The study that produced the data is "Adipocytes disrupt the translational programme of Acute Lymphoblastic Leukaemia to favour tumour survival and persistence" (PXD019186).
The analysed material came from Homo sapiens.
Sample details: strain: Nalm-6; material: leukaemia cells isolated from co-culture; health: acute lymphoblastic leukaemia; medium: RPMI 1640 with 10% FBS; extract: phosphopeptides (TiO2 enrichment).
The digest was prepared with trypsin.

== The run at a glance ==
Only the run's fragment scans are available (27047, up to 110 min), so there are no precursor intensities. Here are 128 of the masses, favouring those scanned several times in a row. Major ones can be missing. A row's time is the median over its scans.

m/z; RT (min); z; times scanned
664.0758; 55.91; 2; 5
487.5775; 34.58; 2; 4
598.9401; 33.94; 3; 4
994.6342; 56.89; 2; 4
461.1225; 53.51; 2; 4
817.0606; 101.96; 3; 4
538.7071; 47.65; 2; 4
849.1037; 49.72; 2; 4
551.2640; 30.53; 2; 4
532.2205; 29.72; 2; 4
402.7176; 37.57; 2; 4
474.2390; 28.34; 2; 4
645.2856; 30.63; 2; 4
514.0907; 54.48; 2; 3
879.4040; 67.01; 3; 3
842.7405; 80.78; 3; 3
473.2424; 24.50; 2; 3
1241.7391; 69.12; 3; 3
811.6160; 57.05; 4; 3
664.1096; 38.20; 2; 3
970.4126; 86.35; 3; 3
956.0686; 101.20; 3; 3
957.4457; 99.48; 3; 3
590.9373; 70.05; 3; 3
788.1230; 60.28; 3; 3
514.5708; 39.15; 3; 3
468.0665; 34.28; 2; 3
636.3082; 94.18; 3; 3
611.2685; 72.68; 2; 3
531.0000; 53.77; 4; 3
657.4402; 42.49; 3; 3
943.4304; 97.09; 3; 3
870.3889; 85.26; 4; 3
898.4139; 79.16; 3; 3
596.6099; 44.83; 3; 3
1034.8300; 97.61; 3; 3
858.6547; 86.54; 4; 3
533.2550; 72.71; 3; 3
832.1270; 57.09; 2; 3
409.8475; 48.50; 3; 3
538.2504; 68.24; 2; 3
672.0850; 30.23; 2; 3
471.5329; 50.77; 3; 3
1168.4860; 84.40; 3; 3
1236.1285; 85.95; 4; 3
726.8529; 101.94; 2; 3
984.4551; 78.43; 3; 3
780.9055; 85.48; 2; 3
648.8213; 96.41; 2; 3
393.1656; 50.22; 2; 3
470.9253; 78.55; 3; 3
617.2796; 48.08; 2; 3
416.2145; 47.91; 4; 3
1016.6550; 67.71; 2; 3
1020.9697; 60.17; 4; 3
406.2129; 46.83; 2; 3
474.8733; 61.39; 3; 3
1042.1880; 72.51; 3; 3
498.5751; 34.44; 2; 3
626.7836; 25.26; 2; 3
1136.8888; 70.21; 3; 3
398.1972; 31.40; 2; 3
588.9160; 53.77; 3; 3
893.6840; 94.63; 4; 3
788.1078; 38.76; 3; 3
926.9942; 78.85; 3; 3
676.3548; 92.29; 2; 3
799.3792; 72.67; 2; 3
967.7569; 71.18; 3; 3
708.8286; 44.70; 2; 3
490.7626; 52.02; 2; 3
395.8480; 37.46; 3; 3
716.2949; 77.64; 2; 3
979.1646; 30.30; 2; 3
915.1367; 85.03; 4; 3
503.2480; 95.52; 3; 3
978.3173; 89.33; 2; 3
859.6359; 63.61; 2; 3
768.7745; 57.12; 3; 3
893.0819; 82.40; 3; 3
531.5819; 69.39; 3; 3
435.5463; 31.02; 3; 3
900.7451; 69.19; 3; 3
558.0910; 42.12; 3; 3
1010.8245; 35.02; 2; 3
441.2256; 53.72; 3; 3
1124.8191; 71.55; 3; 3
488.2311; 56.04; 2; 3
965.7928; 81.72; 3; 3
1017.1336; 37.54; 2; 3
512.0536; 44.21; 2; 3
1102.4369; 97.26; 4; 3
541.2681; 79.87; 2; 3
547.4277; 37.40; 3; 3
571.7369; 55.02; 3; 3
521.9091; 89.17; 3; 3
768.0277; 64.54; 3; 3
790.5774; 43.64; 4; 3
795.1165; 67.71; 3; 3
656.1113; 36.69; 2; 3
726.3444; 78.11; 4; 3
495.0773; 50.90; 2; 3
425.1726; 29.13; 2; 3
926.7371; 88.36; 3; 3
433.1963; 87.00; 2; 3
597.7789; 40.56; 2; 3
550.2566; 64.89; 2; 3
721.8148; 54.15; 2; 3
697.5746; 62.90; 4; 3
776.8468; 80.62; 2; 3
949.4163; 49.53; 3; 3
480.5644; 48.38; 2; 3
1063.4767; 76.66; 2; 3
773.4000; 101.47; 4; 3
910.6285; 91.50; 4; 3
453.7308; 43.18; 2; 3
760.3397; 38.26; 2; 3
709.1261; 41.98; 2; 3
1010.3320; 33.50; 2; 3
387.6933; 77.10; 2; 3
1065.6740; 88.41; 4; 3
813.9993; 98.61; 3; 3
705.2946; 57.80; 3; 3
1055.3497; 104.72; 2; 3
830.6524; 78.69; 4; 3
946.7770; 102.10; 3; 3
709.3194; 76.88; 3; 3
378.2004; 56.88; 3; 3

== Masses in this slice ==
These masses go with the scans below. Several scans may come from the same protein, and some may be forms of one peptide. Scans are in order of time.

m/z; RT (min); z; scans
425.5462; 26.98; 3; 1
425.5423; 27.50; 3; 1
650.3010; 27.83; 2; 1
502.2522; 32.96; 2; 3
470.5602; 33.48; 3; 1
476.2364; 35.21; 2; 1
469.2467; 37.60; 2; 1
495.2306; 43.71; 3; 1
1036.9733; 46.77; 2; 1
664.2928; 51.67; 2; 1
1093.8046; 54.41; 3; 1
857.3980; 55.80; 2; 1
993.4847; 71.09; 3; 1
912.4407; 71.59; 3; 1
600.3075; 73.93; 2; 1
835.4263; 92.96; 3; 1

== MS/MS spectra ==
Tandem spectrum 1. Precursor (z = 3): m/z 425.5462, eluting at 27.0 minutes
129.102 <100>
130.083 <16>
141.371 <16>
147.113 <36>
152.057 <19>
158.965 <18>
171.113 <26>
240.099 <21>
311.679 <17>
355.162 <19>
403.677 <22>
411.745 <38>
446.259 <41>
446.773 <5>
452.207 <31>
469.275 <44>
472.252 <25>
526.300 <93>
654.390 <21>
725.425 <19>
Leading candidate: PTSS(+79.97)PAKGPPQK
Reliability: leaning, 65%
Other candidates: PT(+79.97)SSPAKGPPQK - doubtful, 15%; PTS(+79.97)SPAKGPPQK - doubtful, 5%
The doubt is over which residue is modified.
From: Treacle protein (TCOF1, Q13428)
Ion assignments (first sequence):
- y1-H2O, 129.102
- y1, 147.113
- a2, 171.113
- b4-H3PO4, 355.162
- b8²⁺, 403.677
- y8²⁺, 411.745
- y9-H3PO4²⁺, 446.259
- b9²⁺, 452.207
- y4, 469.275
- y5, 526.300
- y6, 654.390
- y7, 725.425

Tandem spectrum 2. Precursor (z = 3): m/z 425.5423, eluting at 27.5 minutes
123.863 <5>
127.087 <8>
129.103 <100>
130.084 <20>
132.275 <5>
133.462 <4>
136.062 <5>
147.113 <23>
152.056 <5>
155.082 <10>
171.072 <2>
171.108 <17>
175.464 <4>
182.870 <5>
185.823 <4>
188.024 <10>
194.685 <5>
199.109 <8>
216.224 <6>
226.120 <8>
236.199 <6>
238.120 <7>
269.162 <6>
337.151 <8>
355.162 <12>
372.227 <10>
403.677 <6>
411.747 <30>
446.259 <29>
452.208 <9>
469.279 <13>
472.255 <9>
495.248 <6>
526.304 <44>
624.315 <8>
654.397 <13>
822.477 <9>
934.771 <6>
Leading candidate: PTSS(+79.97)PAKGPPQK
Reliability: confident, 99%
From: Treacle protein (TCOF1, Q13428)
Ion assignments:
- int GP-CO, 127.087
- y1-H2O, 129.103
- y1-NH3, 130.084
- y1, 147.113
- int GP, 155.082
- b2, 199.109
- int PQ, 226.120
- b4-H3PO4, 355.162
- y3, 372.227
- b8²⁺, 403.677
- y8²⁺, 411.747
- y9-H3PO4²⁺, 446.259
- b9²⁺, 452.208
- y4, 469.279
- y9²⁺, 495.248
- y5, 526.304
- y6, 654.397
- y8, 822.477

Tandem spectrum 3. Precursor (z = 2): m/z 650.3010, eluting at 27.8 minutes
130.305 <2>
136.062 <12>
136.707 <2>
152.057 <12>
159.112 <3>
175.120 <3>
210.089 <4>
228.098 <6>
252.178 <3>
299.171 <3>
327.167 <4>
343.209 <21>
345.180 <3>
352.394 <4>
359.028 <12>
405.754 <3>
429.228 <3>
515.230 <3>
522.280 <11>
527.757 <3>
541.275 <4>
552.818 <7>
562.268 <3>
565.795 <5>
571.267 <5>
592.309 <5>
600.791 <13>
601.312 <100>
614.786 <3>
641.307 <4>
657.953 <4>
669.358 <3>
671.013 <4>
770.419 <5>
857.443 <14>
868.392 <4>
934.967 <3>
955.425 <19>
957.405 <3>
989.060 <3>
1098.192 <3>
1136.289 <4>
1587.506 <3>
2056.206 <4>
Leading candidate: ASSVSTKES(+79.97)PAR
Reliability: fairly confident, 95%
From: Treacle protein (TCOF1, Q13428)
Ion assignments:
- y1, 175.120
- b3-H2O, 228.098
- b4-H2O, 327.167
- y3, 343.209
- b4, 345.180
- y8-H3PO4²⁺, 429.228
- y10-H3PO4²⁺, 522.280
- y9²⁺, 527.757
- y5-H3PO4, 541.275
- y10-H2O²⁺, 562.268
- y11-H3PO4²⁺, 565.795
- y10²⁺, 571.267
- precursor-H3PO4²⁺, 601.312
- y11²⁺, 614.786
- precursor-H2O²⁺, 641.307
- y6-H3PO4, 669.358
- y7-H3PO4, 770.419
- y8-H3PO4, 857.443
- y7, 868.392
- y8, 955.425
- b9, 957.405

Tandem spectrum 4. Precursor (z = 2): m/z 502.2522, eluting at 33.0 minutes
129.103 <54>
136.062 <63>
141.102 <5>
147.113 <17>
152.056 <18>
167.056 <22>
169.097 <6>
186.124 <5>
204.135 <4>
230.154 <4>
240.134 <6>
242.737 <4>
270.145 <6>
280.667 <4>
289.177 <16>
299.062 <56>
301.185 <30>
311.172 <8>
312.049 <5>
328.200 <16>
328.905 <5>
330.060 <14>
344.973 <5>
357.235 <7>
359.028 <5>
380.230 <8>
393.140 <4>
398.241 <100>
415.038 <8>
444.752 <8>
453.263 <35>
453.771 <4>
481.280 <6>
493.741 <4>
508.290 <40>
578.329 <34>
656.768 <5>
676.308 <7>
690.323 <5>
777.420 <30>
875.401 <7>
Leading candidate: KGAAPT(+79.97)PPGK
Reliability: confident, 99%
From: Treacle protein (TCOF1, Q13428)
Ion assignments:
- y1-H2O, 129.103
- y1, 147.113
- b2-NH3, 169.097
- b2, 186.124
- y2, 204.135
- b3-NH3, 240.134
- y3, 301.185
- b4-NH3, 311.172
- b4, 328.200
- y4-H2O, 380.230
- y4, 398.241
- precursor-H3PO4²⁺, 453.263
- y5-H3PO4, 481.280
- precursor-NH3²⁺, 493.741
- b6-H3PO4, 508.290
- y6-H3PO4, 578.329
- y6, 676.308
- y9-H3PO4, 777.420
- y9, 875.401

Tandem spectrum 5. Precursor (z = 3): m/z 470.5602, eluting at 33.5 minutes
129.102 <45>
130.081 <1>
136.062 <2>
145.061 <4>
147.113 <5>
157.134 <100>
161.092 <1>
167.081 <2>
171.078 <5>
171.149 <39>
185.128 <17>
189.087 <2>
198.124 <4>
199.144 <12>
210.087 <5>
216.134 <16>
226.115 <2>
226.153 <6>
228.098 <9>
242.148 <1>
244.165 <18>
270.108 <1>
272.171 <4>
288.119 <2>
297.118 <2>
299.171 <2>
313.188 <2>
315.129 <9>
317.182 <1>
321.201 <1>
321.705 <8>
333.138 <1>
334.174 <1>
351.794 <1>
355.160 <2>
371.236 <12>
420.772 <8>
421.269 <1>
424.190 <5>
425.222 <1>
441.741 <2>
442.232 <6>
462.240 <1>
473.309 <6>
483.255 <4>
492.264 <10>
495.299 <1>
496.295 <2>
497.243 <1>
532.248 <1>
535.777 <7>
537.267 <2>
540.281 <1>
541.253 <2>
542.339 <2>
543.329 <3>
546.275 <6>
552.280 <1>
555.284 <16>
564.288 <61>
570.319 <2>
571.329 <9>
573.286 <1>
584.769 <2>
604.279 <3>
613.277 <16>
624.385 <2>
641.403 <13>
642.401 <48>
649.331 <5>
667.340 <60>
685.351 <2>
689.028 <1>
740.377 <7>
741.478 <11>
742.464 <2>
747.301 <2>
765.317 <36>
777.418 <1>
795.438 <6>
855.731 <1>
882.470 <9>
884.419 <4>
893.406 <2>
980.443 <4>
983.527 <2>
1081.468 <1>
Leading candidate: AIGSTSKPQES(+79.97)PK
Reliability: confident, 99%
From: DNA repair protein XRCC1 (XRCC1, P18887)
Ion assignments:
- y1-H2O, 129.102
- int GS, 145.061
- y1, 147.113
- a2, 157.134
- int ST-CO, 161.092
- b2, 185.128
- int ST, 189.087
- int SK-H2O, 198.124
- int SK, 216.134
- y2-H2O, 226.153
- b3, 242.148
- y2, 244.165
- int TSK-H2O, 299.171
- y3-H3PO4, 313.188
- int TSK, 317.182
- int GSTS, 333.138
- y6-H3PO4²⁺, 334.174
- int PQE, 355.160
- y8-H3PO4²⁺, 441.741
- y4-H3PO4, 442.232
- int KPQE, 483.255
- y9-H3PO4²⁺, 492.264
- y9-H2O²⁺, 532.248
- y10-H3PO4²⁺, 535.777
- y9²⁺, 541.253
- y11-H3PO4²⁺, 564.288
- y10²⁺, 584.769
- y11²⁺, 613.277
- y6-H3PO4, 667.340
- y6-H2O, 747.301
- y6, 765.317
- y7-H3PO4, 795.438
- y8-H3PO4, 882.470
- y7, 893.406
- y8, 980.443

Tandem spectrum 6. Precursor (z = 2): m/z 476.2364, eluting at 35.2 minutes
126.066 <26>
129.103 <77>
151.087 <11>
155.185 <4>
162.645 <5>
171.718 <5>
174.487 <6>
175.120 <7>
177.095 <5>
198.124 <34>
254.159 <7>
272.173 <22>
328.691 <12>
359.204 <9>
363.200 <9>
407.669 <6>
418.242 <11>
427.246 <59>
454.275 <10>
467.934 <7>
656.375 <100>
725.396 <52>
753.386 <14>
Leading candidate: KS(+79.97)VSTPPR
Reliability: fairly confident, 90%
From: Exonuclease 1 (EXO1, Q9UQ84)
Ion assignments:
- y1, 175.120
- b2-H3PO4, 198.124
- y2-H2O, 254.159
- y2, 272.173
- y6²⁺, 328.691
- y7-H3PO4²⁺, 363.200
- precursor-H3PO4²⁺, 427.246
- y6, 656.375
- y7-H3PO4, 725.396

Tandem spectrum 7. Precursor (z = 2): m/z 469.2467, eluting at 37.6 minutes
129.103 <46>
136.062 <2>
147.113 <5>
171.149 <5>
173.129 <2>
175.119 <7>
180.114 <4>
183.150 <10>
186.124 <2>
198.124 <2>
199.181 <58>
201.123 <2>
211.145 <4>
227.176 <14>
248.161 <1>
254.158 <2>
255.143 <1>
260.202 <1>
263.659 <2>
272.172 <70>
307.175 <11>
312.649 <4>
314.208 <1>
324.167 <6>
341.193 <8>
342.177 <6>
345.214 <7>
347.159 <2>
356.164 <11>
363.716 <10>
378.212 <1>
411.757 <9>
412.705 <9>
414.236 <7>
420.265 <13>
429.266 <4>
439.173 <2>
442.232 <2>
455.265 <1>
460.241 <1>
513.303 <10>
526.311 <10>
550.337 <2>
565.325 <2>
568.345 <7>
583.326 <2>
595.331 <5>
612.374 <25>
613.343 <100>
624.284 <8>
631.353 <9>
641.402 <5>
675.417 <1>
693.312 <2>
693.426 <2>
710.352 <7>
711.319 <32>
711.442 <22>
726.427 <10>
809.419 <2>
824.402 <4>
Leading candidate: LLSGKS(+79.97)PR
Reliability: confident, 99%
From: Treacle protein (TCOF1, Q13428)
Ion assignments:
- int LS-CO, 173.129
- y1, 175.119
- int GK, 186.124
- a2, 199.181
- int LS, 201.123
- b2, 227.176
- y2-NH3, 255.143
- y5-H3PO4²⁺, 263.659
- y2, 272.172
- y6-H3PO4²⁺, 307.175
- y5²⁺, 312.649
- b3, 314.208
- y3-H3PO4, 341.193
- y6-H2O²⁺, 347.159
- y6²⁺, 356.164
- y7-H3PO4²⁺, 363.716
- y7²⁺, 412.705
- y3, 439.173
- precursor-H2O²⁺, 460.241
- y5-H3PO4, 526.311
- b6-H3PO4, 568.345
- y6-H3PO4, 613.343
- y5, 624.284
- y6-H2O, 693.312
- y6, 711.319
- y7-H3PO4, 726.427
- y7, 824.402

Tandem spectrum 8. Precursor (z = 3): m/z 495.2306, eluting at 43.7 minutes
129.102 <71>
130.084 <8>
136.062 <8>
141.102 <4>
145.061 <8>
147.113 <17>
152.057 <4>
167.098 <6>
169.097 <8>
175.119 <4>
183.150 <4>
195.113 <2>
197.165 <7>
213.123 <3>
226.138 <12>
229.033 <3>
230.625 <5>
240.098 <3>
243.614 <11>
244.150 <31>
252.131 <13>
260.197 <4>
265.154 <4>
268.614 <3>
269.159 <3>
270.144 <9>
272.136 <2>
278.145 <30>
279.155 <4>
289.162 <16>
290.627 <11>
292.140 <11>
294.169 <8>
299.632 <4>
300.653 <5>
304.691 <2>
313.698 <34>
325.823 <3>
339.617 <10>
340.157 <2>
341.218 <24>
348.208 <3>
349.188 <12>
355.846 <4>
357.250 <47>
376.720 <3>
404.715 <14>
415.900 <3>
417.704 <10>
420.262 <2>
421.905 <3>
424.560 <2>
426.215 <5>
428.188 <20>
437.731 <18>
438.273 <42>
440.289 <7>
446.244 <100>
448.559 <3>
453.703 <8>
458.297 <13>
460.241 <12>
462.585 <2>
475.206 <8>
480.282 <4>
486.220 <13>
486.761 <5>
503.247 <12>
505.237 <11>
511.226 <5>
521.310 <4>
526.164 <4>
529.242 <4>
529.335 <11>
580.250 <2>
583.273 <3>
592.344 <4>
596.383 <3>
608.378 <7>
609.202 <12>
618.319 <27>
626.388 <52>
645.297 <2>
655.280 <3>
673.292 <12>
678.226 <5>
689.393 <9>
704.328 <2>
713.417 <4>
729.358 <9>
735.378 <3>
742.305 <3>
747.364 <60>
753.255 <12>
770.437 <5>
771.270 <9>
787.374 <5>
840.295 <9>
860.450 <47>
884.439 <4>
Leading candidate: RS(+79.97)SDTSGSPATPLK
Reliability: tentative, 55%
Other candidates: RSS(+79.97)DTSGSPATPLK - tentative, 40%
The doubt is over which residue is modified.
From: Amyloid beta A4 precursor protein-binding family B member 1-interacting protein (APBB1IP, Q7Z5R6)
Ion assignments (first sequence):
- y1-H2O, 129.102
- y1-NH3, 130.084
- y1, 147.113
- y2, 260.197
- int PAT, 270.144
- y6-H2O²⁺, 304.691
- y6²⁺, 313.698
- y7-H2O²⁺, 348.208
- y3, 357.250
- y8-H2O²⁺, 376.720
- b4-H3PO4, 428.188
- y4-H2O, 440.289
- y4, 458.297
- int PATPL, 480.282
- b4, 526.164
- b5-H3PO4, 529.242
- y5, 529.335
- y6-H2O, 608.378
- b5-H2O, 609.202
- y6, 626.388
- b7-H3PO4, 673.292
- y7, 713.417
- b7-H2O, 753.255
- y8, 770.437
- b7, 771.270
- b8-H2O, 840.295

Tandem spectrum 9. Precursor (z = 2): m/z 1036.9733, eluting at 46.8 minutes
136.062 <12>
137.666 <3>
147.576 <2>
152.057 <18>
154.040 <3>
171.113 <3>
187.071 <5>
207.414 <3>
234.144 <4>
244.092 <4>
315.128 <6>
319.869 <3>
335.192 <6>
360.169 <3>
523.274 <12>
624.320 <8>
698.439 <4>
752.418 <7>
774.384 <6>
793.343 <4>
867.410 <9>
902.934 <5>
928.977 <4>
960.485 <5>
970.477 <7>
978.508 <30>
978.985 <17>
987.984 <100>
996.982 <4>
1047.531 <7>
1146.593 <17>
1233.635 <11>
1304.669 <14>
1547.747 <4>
Leading candidate: LGAGEGGEASVS(+79.97)PEKTSTTSK
Reliability: confident, 98%
From: Treacle protein (TCOF1, Q13428)
Ion assignments:
- b2, 171.113
- int GE, 187.071
- y2, 234.144
- int GEG, 244.092
- int GAGE, 315.128
- y3, 335.192
- y5, 523.274
- y6, 624.320
- y7, 752.418
- y16-H3PO4²⁺, 774.384
- y18-H3PO4²⁺, 867.410
- y19-H3PO4²⁺, 902.934
- y9-H2O, 960.485
- y9, 978.508
- precursor-H3PO4²⁺, 987.984
- y10-H3PO4, 1047.531
- y11-H3PO4, 1146.593
- y12-H3PO4, 1233.635
- y13-H3PO4, 1304.669
- y16-H3PO4, 1547.747

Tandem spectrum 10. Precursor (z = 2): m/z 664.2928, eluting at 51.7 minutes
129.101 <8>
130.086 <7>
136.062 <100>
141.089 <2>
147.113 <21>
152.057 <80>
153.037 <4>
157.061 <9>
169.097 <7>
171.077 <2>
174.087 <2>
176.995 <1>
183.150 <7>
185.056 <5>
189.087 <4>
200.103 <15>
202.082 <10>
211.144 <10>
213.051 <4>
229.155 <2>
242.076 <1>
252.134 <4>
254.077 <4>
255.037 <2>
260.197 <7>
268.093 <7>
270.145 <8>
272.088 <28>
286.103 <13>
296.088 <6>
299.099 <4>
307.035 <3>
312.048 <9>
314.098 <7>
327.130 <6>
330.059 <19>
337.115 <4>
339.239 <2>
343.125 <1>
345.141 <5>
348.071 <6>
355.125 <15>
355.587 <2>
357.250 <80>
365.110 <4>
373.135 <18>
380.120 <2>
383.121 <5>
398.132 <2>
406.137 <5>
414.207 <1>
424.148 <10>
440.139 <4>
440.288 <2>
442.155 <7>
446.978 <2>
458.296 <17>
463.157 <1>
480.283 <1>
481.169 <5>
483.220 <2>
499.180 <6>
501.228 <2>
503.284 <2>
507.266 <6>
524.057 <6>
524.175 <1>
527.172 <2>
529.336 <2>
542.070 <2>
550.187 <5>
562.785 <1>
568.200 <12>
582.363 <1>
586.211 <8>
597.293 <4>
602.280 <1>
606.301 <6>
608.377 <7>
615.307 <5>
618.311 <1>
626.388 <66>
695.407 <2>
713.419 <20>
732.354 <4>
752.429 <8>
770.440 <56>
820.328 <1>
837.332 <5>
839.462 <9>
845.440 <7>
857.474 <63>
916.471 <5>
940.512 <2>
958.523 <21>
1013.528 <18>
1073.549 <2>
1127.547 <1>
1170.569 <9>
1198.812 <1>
Leading candidate: SS(+79.97)DTSGSPATPLK
Reliability: leaning, 80%
Other candidates: S(+79.97)SDTSGSPATPLK - doubtful, 15%
The doubt is over which residue is modified.
From: Amyloid beta A4 precursor protein-binding family B member 1-interacting protein (APBB1IP, Q7Z5R6)
Ion assignments (first sequence):
- y1-H2O, 129.101
- y1-NH3, 130.086
- y1, 147.113
- b2-H3PO4, 157.061
- int PA, 169.097
- int TS-H2O, 171.077
- int PL-CO, 183.150
- int TS, 189.087
- int PL, 211.144
- int PAT-H2O, 252.134
- b2, 255.037
- y2, 260.197
- int PAT, 270.145
- b3-H3PO4, 272.088
- y3-H2O, 339.239
- y3, 357.250
- b4-H3PO4, 373.135
- y4-H2O, 440.288
- y4, 458.296
- int PATPL, 480.283
- y5, 529.336
- y6-H2O, 608.377
- precursor-H3PO4²⁺, 615.307
- y6, 626.388
- y7-H2O, 695.407
- y7, 713.419
- y8-H2O, 752.429
- y8, 770.440
- y9-H2O, 839.462
- y9, 857.474
- y10-H2O, 940.512
- y10, 958.523
- y11, 1073.549
Apparently also in the isolation window: NSNPALNDNLEK, charge 2, m/z 664.83; its peaks: b2 202.082, y4 503.284, y5 618.311, y6 732.354, y7 845.440, y8 916.471, y9 1013.528

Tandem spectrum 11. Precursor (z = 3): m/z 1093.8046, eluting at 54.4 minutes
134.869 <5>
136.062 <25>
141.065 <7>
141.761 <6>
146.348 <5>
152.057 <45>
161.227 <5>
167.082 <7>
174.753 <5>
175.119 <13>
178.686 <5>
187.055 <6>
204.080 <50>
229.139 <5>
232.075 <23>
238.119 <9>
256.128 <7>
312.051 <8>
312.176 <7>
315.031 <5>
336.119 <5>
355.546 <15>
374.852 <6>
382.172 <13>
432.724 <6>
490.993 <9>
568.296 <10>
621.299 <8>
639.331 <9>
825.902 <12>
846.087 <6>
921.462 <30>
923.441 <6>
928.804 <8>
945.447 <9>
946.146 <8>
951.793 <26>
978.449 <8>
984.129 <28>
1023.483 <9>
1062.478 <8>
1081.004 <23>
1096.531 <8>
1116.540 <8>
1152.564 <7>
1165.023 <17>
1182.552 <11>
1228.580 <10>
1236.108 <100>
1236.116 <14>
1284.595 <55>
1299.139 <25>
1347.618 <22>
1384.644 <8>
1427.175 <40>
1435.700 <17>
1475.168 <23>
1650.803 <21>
Leading candidate: C(+57.02)APSAGS(+79.97)PAAAVGRES(+79.97)PGAAATSSSGPQAQQHR
Reliability: leaning, 65%
Other candidates: C(+57.02)APS(+79.97)AGSPAAAVGRES(+79.97)PGAAATSSSGPQAQQHR - doubtful, 20%
The doubt is over which residue is modified.
From: 7SK snRNA methylphosphate capping enzyme (MEPCE, Q7L2J0)
Ion assignments (first sequence):
- y1, 175.119
- a2, 204.080
- b2, 232.075
- int APS-H2O, 238.119
- int APS, 256.128
- y2, 312.176
- y7²⁺, 432.724
- y4, 568.296
- y5, 639.331
- y17²⁺, 825.902
- y8, 921.462
- y23-H3PO4²⁺, 1116.540
- y11, 1182.552
- y26-H3PO4²⁺, 1236.108
- y17, 1650.803

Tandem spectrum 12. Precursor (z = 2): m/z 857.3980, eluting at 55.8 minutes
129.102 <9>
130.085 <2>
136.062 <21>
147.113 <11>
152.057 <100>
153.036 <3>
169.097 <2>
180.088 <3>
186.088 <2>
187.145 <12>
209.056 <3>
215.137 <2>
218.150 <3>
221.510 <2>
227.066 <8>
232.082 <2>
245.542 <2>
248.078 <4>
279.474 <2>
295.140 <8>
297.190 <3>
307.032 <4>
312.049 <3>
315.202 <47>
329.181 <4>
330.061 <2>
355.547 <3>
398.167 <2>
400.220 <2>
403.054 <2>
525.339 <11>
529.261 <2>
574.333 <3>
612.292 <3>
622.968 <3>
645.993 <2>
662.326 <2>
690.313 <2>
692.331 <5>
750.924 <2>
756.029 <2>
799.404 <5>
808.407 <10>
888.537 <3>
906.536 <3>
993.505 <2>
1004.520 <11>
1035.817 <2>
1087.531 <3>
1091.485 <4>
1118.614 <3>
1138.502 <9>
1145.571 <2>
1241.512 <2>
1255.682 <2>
Leading candidate: TLNAET(+79.97)PKSS(+79.97)PLPAK
Reliability: fairly confident, 90%
Other candidates: TLNAET(+79.97)PKS(+79.97)SPLPAK - doubtful, 5%
The doubt is over which residue is modified.
From: 7SK snRNA methylphosphate capping enzyme (MEPCE, Q7L2J0)
Ion assignments (first sequence):
- y1-H2O, 129.102
- y1-NH3, 130.085
- y1, 147.113
- a2, 187.145
- b2, 215.137
- y2, 218.150
- y3-H2O, 297.190
- y3, 315.202
- b3, 329.181
- b4, 400.220
- y5, 525.339
- b5, 529.261
- b6-H3PO4, 612.292
- y6, 692.331
- precursor-H3PO4²⁺, 808.407
- y9-H3PO4, 906.536
- y9, 1004.520
- b10-H3PO4, 1091.485

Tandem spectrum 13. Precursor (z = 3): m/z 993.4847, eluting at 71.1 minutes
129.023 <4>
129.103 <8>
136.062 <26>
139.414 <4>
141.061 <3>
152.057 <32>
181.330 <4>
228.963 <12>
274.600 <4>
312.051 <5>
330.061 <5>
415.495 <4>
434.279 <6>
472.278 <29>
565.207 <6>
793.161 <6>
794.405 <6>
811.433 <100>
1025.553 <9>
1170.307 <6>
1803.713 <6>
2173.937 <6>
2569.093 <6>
Leading candidate: LKGQVSQETLSEEAS(+79.97)SQATLPNQPVEK
Reliability: doubtful, 15%
Other candidates: LKGQVS(+79.97)QETLSEEASSQATLPNQPVEK - doubtful, 15%; LKGQVSQETLS(+79.97)EEASSQATLPNQPVEK - doubtful, 15%; LKGQVSQET(+79.97)LSEEASSQATLPNQPVEK - doubtful, 10%
The doubt is over which residue is modified.
From: Fanconi anemia group I protein (FANCI, Q9NVI1), if the peptide is right
Ion assignments (first sequence):
- y1-H2O, 129.103
- y4, 472.278
- y7-NH3, 794.405
- y7, 811.433
- y9, 1025.553

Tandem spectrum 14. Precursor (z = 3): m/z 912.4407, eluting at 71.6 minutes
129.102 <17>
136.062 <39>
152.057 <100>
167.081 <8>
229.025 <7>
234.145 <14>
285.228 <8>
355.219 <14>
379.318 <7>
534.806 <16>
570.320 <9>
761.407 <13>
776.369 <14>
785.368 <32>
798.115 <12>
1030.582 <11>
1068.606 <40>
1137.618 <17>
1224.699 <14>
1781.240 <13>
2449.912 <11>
Leading candidate: RGAWGNNMNSGLNKS(+79.97)PPLGGAQTISK
Reliability: tentative, 45%
Other candidates: RGAWGNNMNS(+79.97)GLNKSPPLGGAQTISK - doubtful, 10%
The doubt is over which residue is modified.
From: Friend leukemia integration 1 transcription factor (FLI1, Q01543), if the peptide is right
Ion assignments (first sequence):
- y1-H2O, 129.102
- y2, 234.145
- y11²⁺, 534.806
- y8, 761.407
- b15-H3PO4²⁺, 785.368
- y11, 1068.606
- y12-H3PO4, 1137.618

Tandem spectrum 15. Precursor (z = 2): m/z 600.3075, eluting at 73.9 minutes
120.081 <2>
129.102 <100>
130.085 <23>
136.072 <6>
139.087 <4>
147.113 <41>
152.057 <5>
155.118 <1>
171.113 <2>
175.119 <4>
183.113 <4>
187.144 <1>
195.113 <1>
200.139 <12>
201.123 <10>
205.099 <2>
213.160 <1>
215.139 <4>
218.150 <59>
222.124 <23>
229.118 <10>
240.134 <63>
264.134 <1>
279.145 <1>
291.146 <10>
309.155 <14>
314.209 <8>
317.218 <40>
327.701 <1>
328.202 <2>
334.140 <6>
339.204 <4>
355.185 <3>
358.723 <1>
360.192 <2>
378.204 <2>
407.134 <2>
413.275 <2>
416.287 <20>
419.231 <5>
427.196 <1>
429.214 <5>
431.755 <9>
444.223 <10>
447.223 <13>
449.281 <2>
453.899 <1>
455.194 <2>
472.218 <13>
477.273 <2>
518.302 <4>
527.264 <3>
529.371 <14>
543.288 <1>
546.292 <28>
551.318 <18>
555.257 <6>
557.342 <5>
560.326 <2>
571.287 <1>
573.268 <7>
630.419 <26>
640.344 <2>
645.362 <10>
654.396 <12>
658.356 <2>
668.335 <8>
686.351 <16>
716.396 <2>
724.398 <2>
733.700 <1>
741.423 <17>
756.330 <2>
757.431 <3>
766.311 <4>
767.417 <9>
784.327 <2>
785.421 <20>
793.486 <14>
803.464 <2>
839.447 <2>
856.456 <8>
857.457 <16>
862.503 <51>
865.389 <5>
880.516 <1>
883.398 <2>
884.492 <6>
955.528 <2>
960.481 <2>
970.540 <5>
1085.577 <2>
Leading candidate: (-17.03)-QKS(+79.97)YTLVVAK
Reliability: confident, 99%
From: Band 4.1-like protein 2 (EPB41L2, O43491)
Ion assignments:
- y1-H2O, 129.102
- y1-NH3, 130.085
- y1, 147.113
- int VA, 171.113
- int TL-CO, 187.144
- y2-H2O, 200.139
- y2-NH3, 201.123
- int LV, 213.160
- int TL, 215.139
- y2, 218.150
- b2-H2O, 222.124
- b2, 240.134
- b3-H3PO4, 309.155
- int TLV, 314.209
- y3, 317.218
- int YTL-H2O, 360.192
- int YTL, 378.204
- b3, 407.134
- int TLVV, 413.275
- y4, 416.287
- y8-H3PO4²⁺, 431.755
- b4-H3PO4, 472.218
- int YTLV, 477.273
- y5, 529.371
- precursor-H3PO4²⁺, 551.318
- b5-H3PO4, 573.268
- y6, 630.419
- b6-H3PO4, 686.351
- a6, 756.330
- b6-H2O, 766.311
- b6, 784.327
- b7-H3PO4, 785.421
- y7, 793.486
- y8-H3PO4, 862.503
- b7-H2O, 865.389
- b7, 883.398
- b8-H3PO4, 884.492
- b9-H3PO4, 955.528
- y8, 960.481
Apparently also in the isolation window: LDIDSPPITAR, charge 2, m/z 599.33; its peaks: y1 175.119, b2 229.118, y5 557.342, y6 654.396, y7 741.423, y8 856.456

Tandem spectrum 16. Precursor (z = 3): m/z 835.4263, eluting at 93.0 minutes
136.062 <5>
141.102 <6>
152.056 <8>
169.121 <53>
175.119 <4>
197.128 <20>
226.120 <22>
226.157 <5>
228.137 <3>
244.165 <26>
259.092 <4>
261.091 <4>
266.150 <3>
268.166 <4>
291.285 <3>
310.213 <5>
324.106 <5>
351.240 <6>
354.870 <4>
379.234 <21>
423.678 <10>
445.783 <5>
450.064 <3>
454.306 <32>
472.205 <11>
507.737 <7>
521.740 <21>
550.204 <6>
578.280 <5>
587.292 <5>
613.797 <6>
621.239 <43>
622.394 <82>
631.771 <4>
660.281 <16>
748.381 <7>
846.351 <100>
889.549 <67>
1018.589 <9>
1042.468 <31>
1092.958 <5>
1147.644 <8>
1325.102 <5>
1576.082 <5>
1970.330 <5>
Leading candidate: RS(+79.97)PEAPQPVIAMEEPAVPAPLPK
Reliability: confident, 99%
From: Hematopoietic lineage cell-specific protein (HCLS1, P14317)
Ion assignments:
- int PV, 197.128
- int PQ, 226.120
- y2, 244.165
- int EE, 259.092
- int ME, 261.091
- int PAP, 266.150
- int PAV, 268.166
- int PVI, 310.213
- b2, 324.106
- int PAPL, 379.234
- b7²⁺, 423.678
- y4, 454.306
- b8²⁺, 472.205
- b9²⁺, 521.740
- b4, 550.204
- b10²⁺, 578.280
- b11²⁺, 613.797
- b5, 621.239
- y6, 622.394
- b7-H3PO4, 748.381
- b7, 846.351
- y9, 889.549
- y10, 1018.589
- b9, 1042.468
- y11, 1147.644

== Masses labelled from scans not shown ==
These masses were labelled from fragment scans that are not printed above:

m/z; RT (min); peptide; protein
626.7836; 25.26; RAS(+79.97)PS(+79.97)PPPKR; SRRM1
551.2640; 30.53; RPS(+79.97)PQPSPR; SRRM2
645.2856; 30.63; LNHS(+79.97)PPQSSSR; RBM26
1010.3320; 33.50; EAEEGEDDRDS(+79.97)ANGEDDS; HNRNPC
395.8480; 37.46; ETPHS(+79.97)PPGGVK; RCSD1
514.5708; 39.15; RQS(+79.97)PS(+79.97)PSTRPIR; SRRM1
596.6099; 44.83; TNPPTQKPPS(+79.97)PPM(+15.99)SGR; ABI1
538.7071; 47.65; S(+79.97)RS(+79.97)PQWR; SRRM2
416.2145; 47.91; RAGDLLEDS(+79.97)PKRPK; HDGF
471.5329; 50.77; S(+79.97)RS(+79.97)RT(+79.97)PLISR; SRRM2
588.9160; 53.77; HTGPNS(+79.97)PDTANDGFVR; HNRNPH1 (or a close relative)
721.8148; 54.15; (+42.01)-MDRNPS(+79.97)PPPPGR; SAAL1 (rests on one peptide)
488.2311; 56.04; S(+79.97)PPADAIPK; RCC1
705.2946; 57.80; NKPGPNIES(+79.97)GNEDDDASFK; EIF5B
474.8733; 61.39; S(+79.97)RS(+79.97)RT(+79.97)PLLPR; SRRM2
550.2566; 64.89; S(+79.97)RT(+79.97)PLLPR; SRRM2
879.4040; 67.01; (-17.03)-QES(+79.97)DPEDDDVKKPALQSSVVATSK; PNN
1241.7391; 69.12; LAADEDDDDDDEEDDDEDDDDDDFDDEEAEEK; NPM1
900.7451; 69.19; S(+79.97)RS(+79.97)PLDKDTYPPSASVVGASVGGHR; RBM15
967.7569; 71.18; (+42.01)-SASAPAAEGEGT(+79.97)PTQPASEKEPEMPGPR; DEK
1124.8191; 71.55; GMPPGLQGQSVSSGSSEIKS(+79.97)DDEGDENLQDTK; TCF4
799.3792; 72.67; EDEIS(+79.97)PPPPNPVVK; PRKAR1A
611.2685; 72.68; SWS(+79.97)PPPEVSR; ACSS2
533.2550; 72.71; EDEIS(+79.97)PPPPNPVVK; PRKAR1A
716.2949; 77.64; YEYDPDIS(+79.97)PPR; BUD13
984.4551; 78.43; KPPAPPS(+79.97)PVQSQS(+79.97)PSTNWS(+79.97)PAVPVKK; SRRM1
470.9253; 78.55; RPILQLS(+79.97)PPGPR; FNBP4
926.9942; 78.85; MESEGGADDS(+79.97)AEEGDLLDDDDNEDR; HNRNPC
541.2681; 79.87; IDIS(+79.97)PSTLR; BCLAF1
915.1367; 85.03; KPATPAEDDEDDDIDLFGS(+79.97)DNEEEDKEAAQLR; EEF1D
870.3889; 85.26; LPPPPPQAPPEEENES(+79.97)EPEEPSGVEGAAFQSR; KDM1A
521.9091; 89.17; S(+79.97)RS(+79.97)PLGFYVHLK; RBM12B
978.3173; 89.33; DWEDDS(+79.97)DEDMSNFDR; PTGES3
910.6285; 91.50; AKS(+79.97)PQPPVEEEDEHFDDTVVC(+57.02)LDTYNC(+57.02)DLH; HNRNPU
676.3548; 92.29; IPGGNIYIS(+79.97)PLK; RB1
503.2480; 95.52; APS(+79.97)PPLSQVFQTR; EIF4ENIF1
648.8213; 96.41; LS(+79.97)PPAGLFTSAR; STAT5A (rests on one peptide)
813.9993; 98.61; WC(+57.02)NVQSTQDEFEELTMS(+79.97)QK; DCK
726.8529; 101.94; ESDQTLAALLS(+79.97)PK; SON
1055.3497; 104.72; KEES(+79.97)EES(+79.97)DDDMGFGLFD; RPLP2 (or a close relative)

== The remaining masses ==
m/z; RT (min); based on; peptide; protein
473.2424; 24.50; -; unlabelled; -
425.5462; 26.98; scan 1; PTSS(+79.97)PAKGPPQK (site uncertain); TCOF1
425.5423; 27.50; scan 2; PTSS(+79.97)PAKGPPQK; TCOF1
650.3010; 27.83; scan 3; ASSVSTKES(+79.97)PAR; TCOF1
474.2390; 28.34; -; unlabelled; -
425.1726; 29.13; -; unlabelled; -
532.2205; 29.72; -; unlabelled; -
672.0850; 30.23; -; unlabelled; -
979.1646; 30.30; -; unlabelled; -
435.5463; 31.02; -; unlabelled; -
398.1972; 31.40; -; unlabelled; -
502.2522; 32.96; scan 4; KGAAPT(+79.97)PPGK; TCOF1
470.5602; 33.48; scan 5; AIGSTSKPQES(+79.97)PK; XRCC1
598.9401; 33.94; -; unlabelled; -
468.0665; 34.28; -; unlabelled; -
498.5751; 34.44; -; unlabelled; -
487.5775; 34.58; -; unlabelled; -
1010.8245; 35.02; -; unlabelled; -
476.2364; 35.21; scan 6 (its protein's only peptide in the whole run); KS(+79.97)VSTPPR; EXO1 (rests on one peptide)
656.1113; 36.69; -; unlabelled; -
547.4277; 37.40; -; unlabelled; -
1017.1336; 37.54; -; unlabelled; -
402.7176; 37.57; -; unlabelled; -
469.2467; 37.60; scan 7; LLSGKS(+79.97)PR; TCOF1
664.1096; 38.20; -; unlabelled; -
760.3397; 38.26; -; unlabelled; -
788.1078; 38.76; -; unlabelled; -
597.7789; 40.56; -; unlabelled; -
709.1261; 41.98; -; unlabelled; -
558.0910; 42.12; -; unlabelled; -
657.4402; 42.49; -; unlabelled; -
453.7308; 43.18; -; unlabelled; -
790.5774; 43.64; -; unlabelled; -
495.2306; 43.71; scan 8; RS(+79.97)SDTSGSPATPLK (site uncertain); APBB1IP
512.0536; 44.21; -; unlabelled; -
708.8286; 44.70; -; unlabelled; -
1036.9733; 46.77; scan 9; LGAGEGGEASVS(+79.97)PEKTSTTSK; TCOF1
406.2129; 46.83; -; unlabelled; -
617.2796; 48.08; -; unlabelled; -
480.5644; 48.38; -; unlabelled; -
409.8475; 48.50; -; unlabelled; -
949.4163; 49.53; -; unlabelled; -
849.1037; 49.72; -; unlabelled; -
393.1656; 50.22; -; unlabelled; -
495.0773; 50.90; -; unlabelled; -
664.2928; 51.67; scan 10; SS(+79.97)DTSGSPATPLK (site uncertain); APBB1IP
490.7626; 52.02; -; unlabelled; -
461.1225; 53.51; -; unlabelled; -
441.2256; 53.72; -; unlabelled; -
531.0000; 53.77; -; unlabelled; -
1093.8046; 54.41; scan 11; C(+57.02)APSAGS(+79.97)PAAAVGRES(+79.97)PGAAATSSSGPQAQQHR (site uncertain); MEPCE
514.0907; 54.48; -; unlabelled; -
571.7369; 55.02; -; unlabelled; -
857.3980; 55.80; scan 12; TLNAET(+79.97)PKSS(+79.97)PLPAK (site uncertain); MEPCE
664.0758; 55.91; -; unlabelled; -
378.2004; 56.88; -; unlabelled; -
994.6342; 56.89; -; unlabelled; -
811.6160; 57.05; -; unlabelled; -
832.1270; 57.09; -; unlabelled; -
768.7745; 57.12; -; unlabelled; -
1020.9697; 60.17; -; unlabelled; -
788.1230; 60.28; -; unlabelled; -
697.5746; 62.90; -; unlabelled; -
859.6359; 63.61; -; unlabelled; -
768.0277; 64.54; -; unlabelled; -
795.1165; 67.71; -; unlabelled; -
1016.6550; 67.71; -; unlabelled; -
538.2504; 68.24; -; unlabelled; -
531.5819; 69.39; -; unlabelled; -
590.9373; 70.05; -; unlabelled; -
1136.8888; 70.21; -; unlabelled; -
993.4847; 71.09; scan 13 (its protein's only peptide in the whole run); LKGQVSQETLSEEAS(+79.97)SQATLPNQPVEK (only a guess); FANCI, if the peptide is right (rests on one peptide)
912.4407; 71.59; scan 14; RGAWGNNMNSGLNKS(+79.97)PPLGGAQTISK (only a guess); FLI1, if the peptide is right
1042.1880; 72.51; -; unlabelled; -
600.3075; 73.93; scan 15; (-17.03)-QKS(+79.97)YTLVVAK; EPB41L2
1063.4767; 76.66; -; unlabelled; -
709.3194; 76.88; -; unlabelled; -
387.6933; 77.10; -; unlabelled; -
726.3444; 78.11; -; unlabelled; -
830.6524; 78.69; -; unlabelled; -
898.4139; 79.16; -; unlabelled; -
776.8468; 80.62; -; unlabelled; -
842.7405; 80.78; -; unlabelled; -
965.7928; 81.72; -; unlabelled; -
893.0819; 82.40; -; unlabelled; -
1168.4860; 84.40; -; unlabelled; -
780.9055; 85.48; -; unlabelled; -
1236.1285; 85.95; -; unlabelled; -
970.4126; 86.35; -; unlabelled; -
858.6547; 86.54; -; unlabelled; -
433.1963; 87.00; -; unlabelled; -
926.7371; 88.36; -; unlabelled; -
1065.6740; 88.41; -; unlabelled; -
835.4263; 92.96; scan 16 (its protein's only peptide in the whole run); RS(+79.97)PEAPQPVIAMEEPAVPAPLPK; HCLS1 (rests on one peptide)
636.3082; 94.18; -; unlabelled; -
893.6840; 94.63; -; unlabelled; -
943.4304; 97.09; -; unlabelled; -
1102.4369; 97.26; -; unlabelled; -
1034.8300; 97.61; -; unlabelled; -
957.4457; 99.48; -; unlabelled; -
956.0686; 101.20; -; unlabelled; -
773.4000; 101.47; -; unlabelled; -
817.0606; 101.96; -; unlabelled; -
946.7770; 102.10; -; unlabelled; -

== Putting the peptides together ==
- Scans 1, 2, 3, 4, 7 and 9: 5 peptides of Treacle protein (TCOF1, Q13428). These scans cover residues 151-158, 225-236, 580-591, 909-918 and 1367-1387 of its 1488 residues.
- Scans 8 and 10: 2 peptides of Amyloid beta A4 precursor protein-binding family B member 1-interacting protein (APBB1IP, Q7Z5R6). These scans cover residues 524-537 of its 666 residues.
- Scans 11 and 12: 2 peptides of 7SK snRNA methylphosphate capping enzyme (MEPCE, Q7L2J0). These scans cover residues 54-86 and 208-222 of its 689 residues.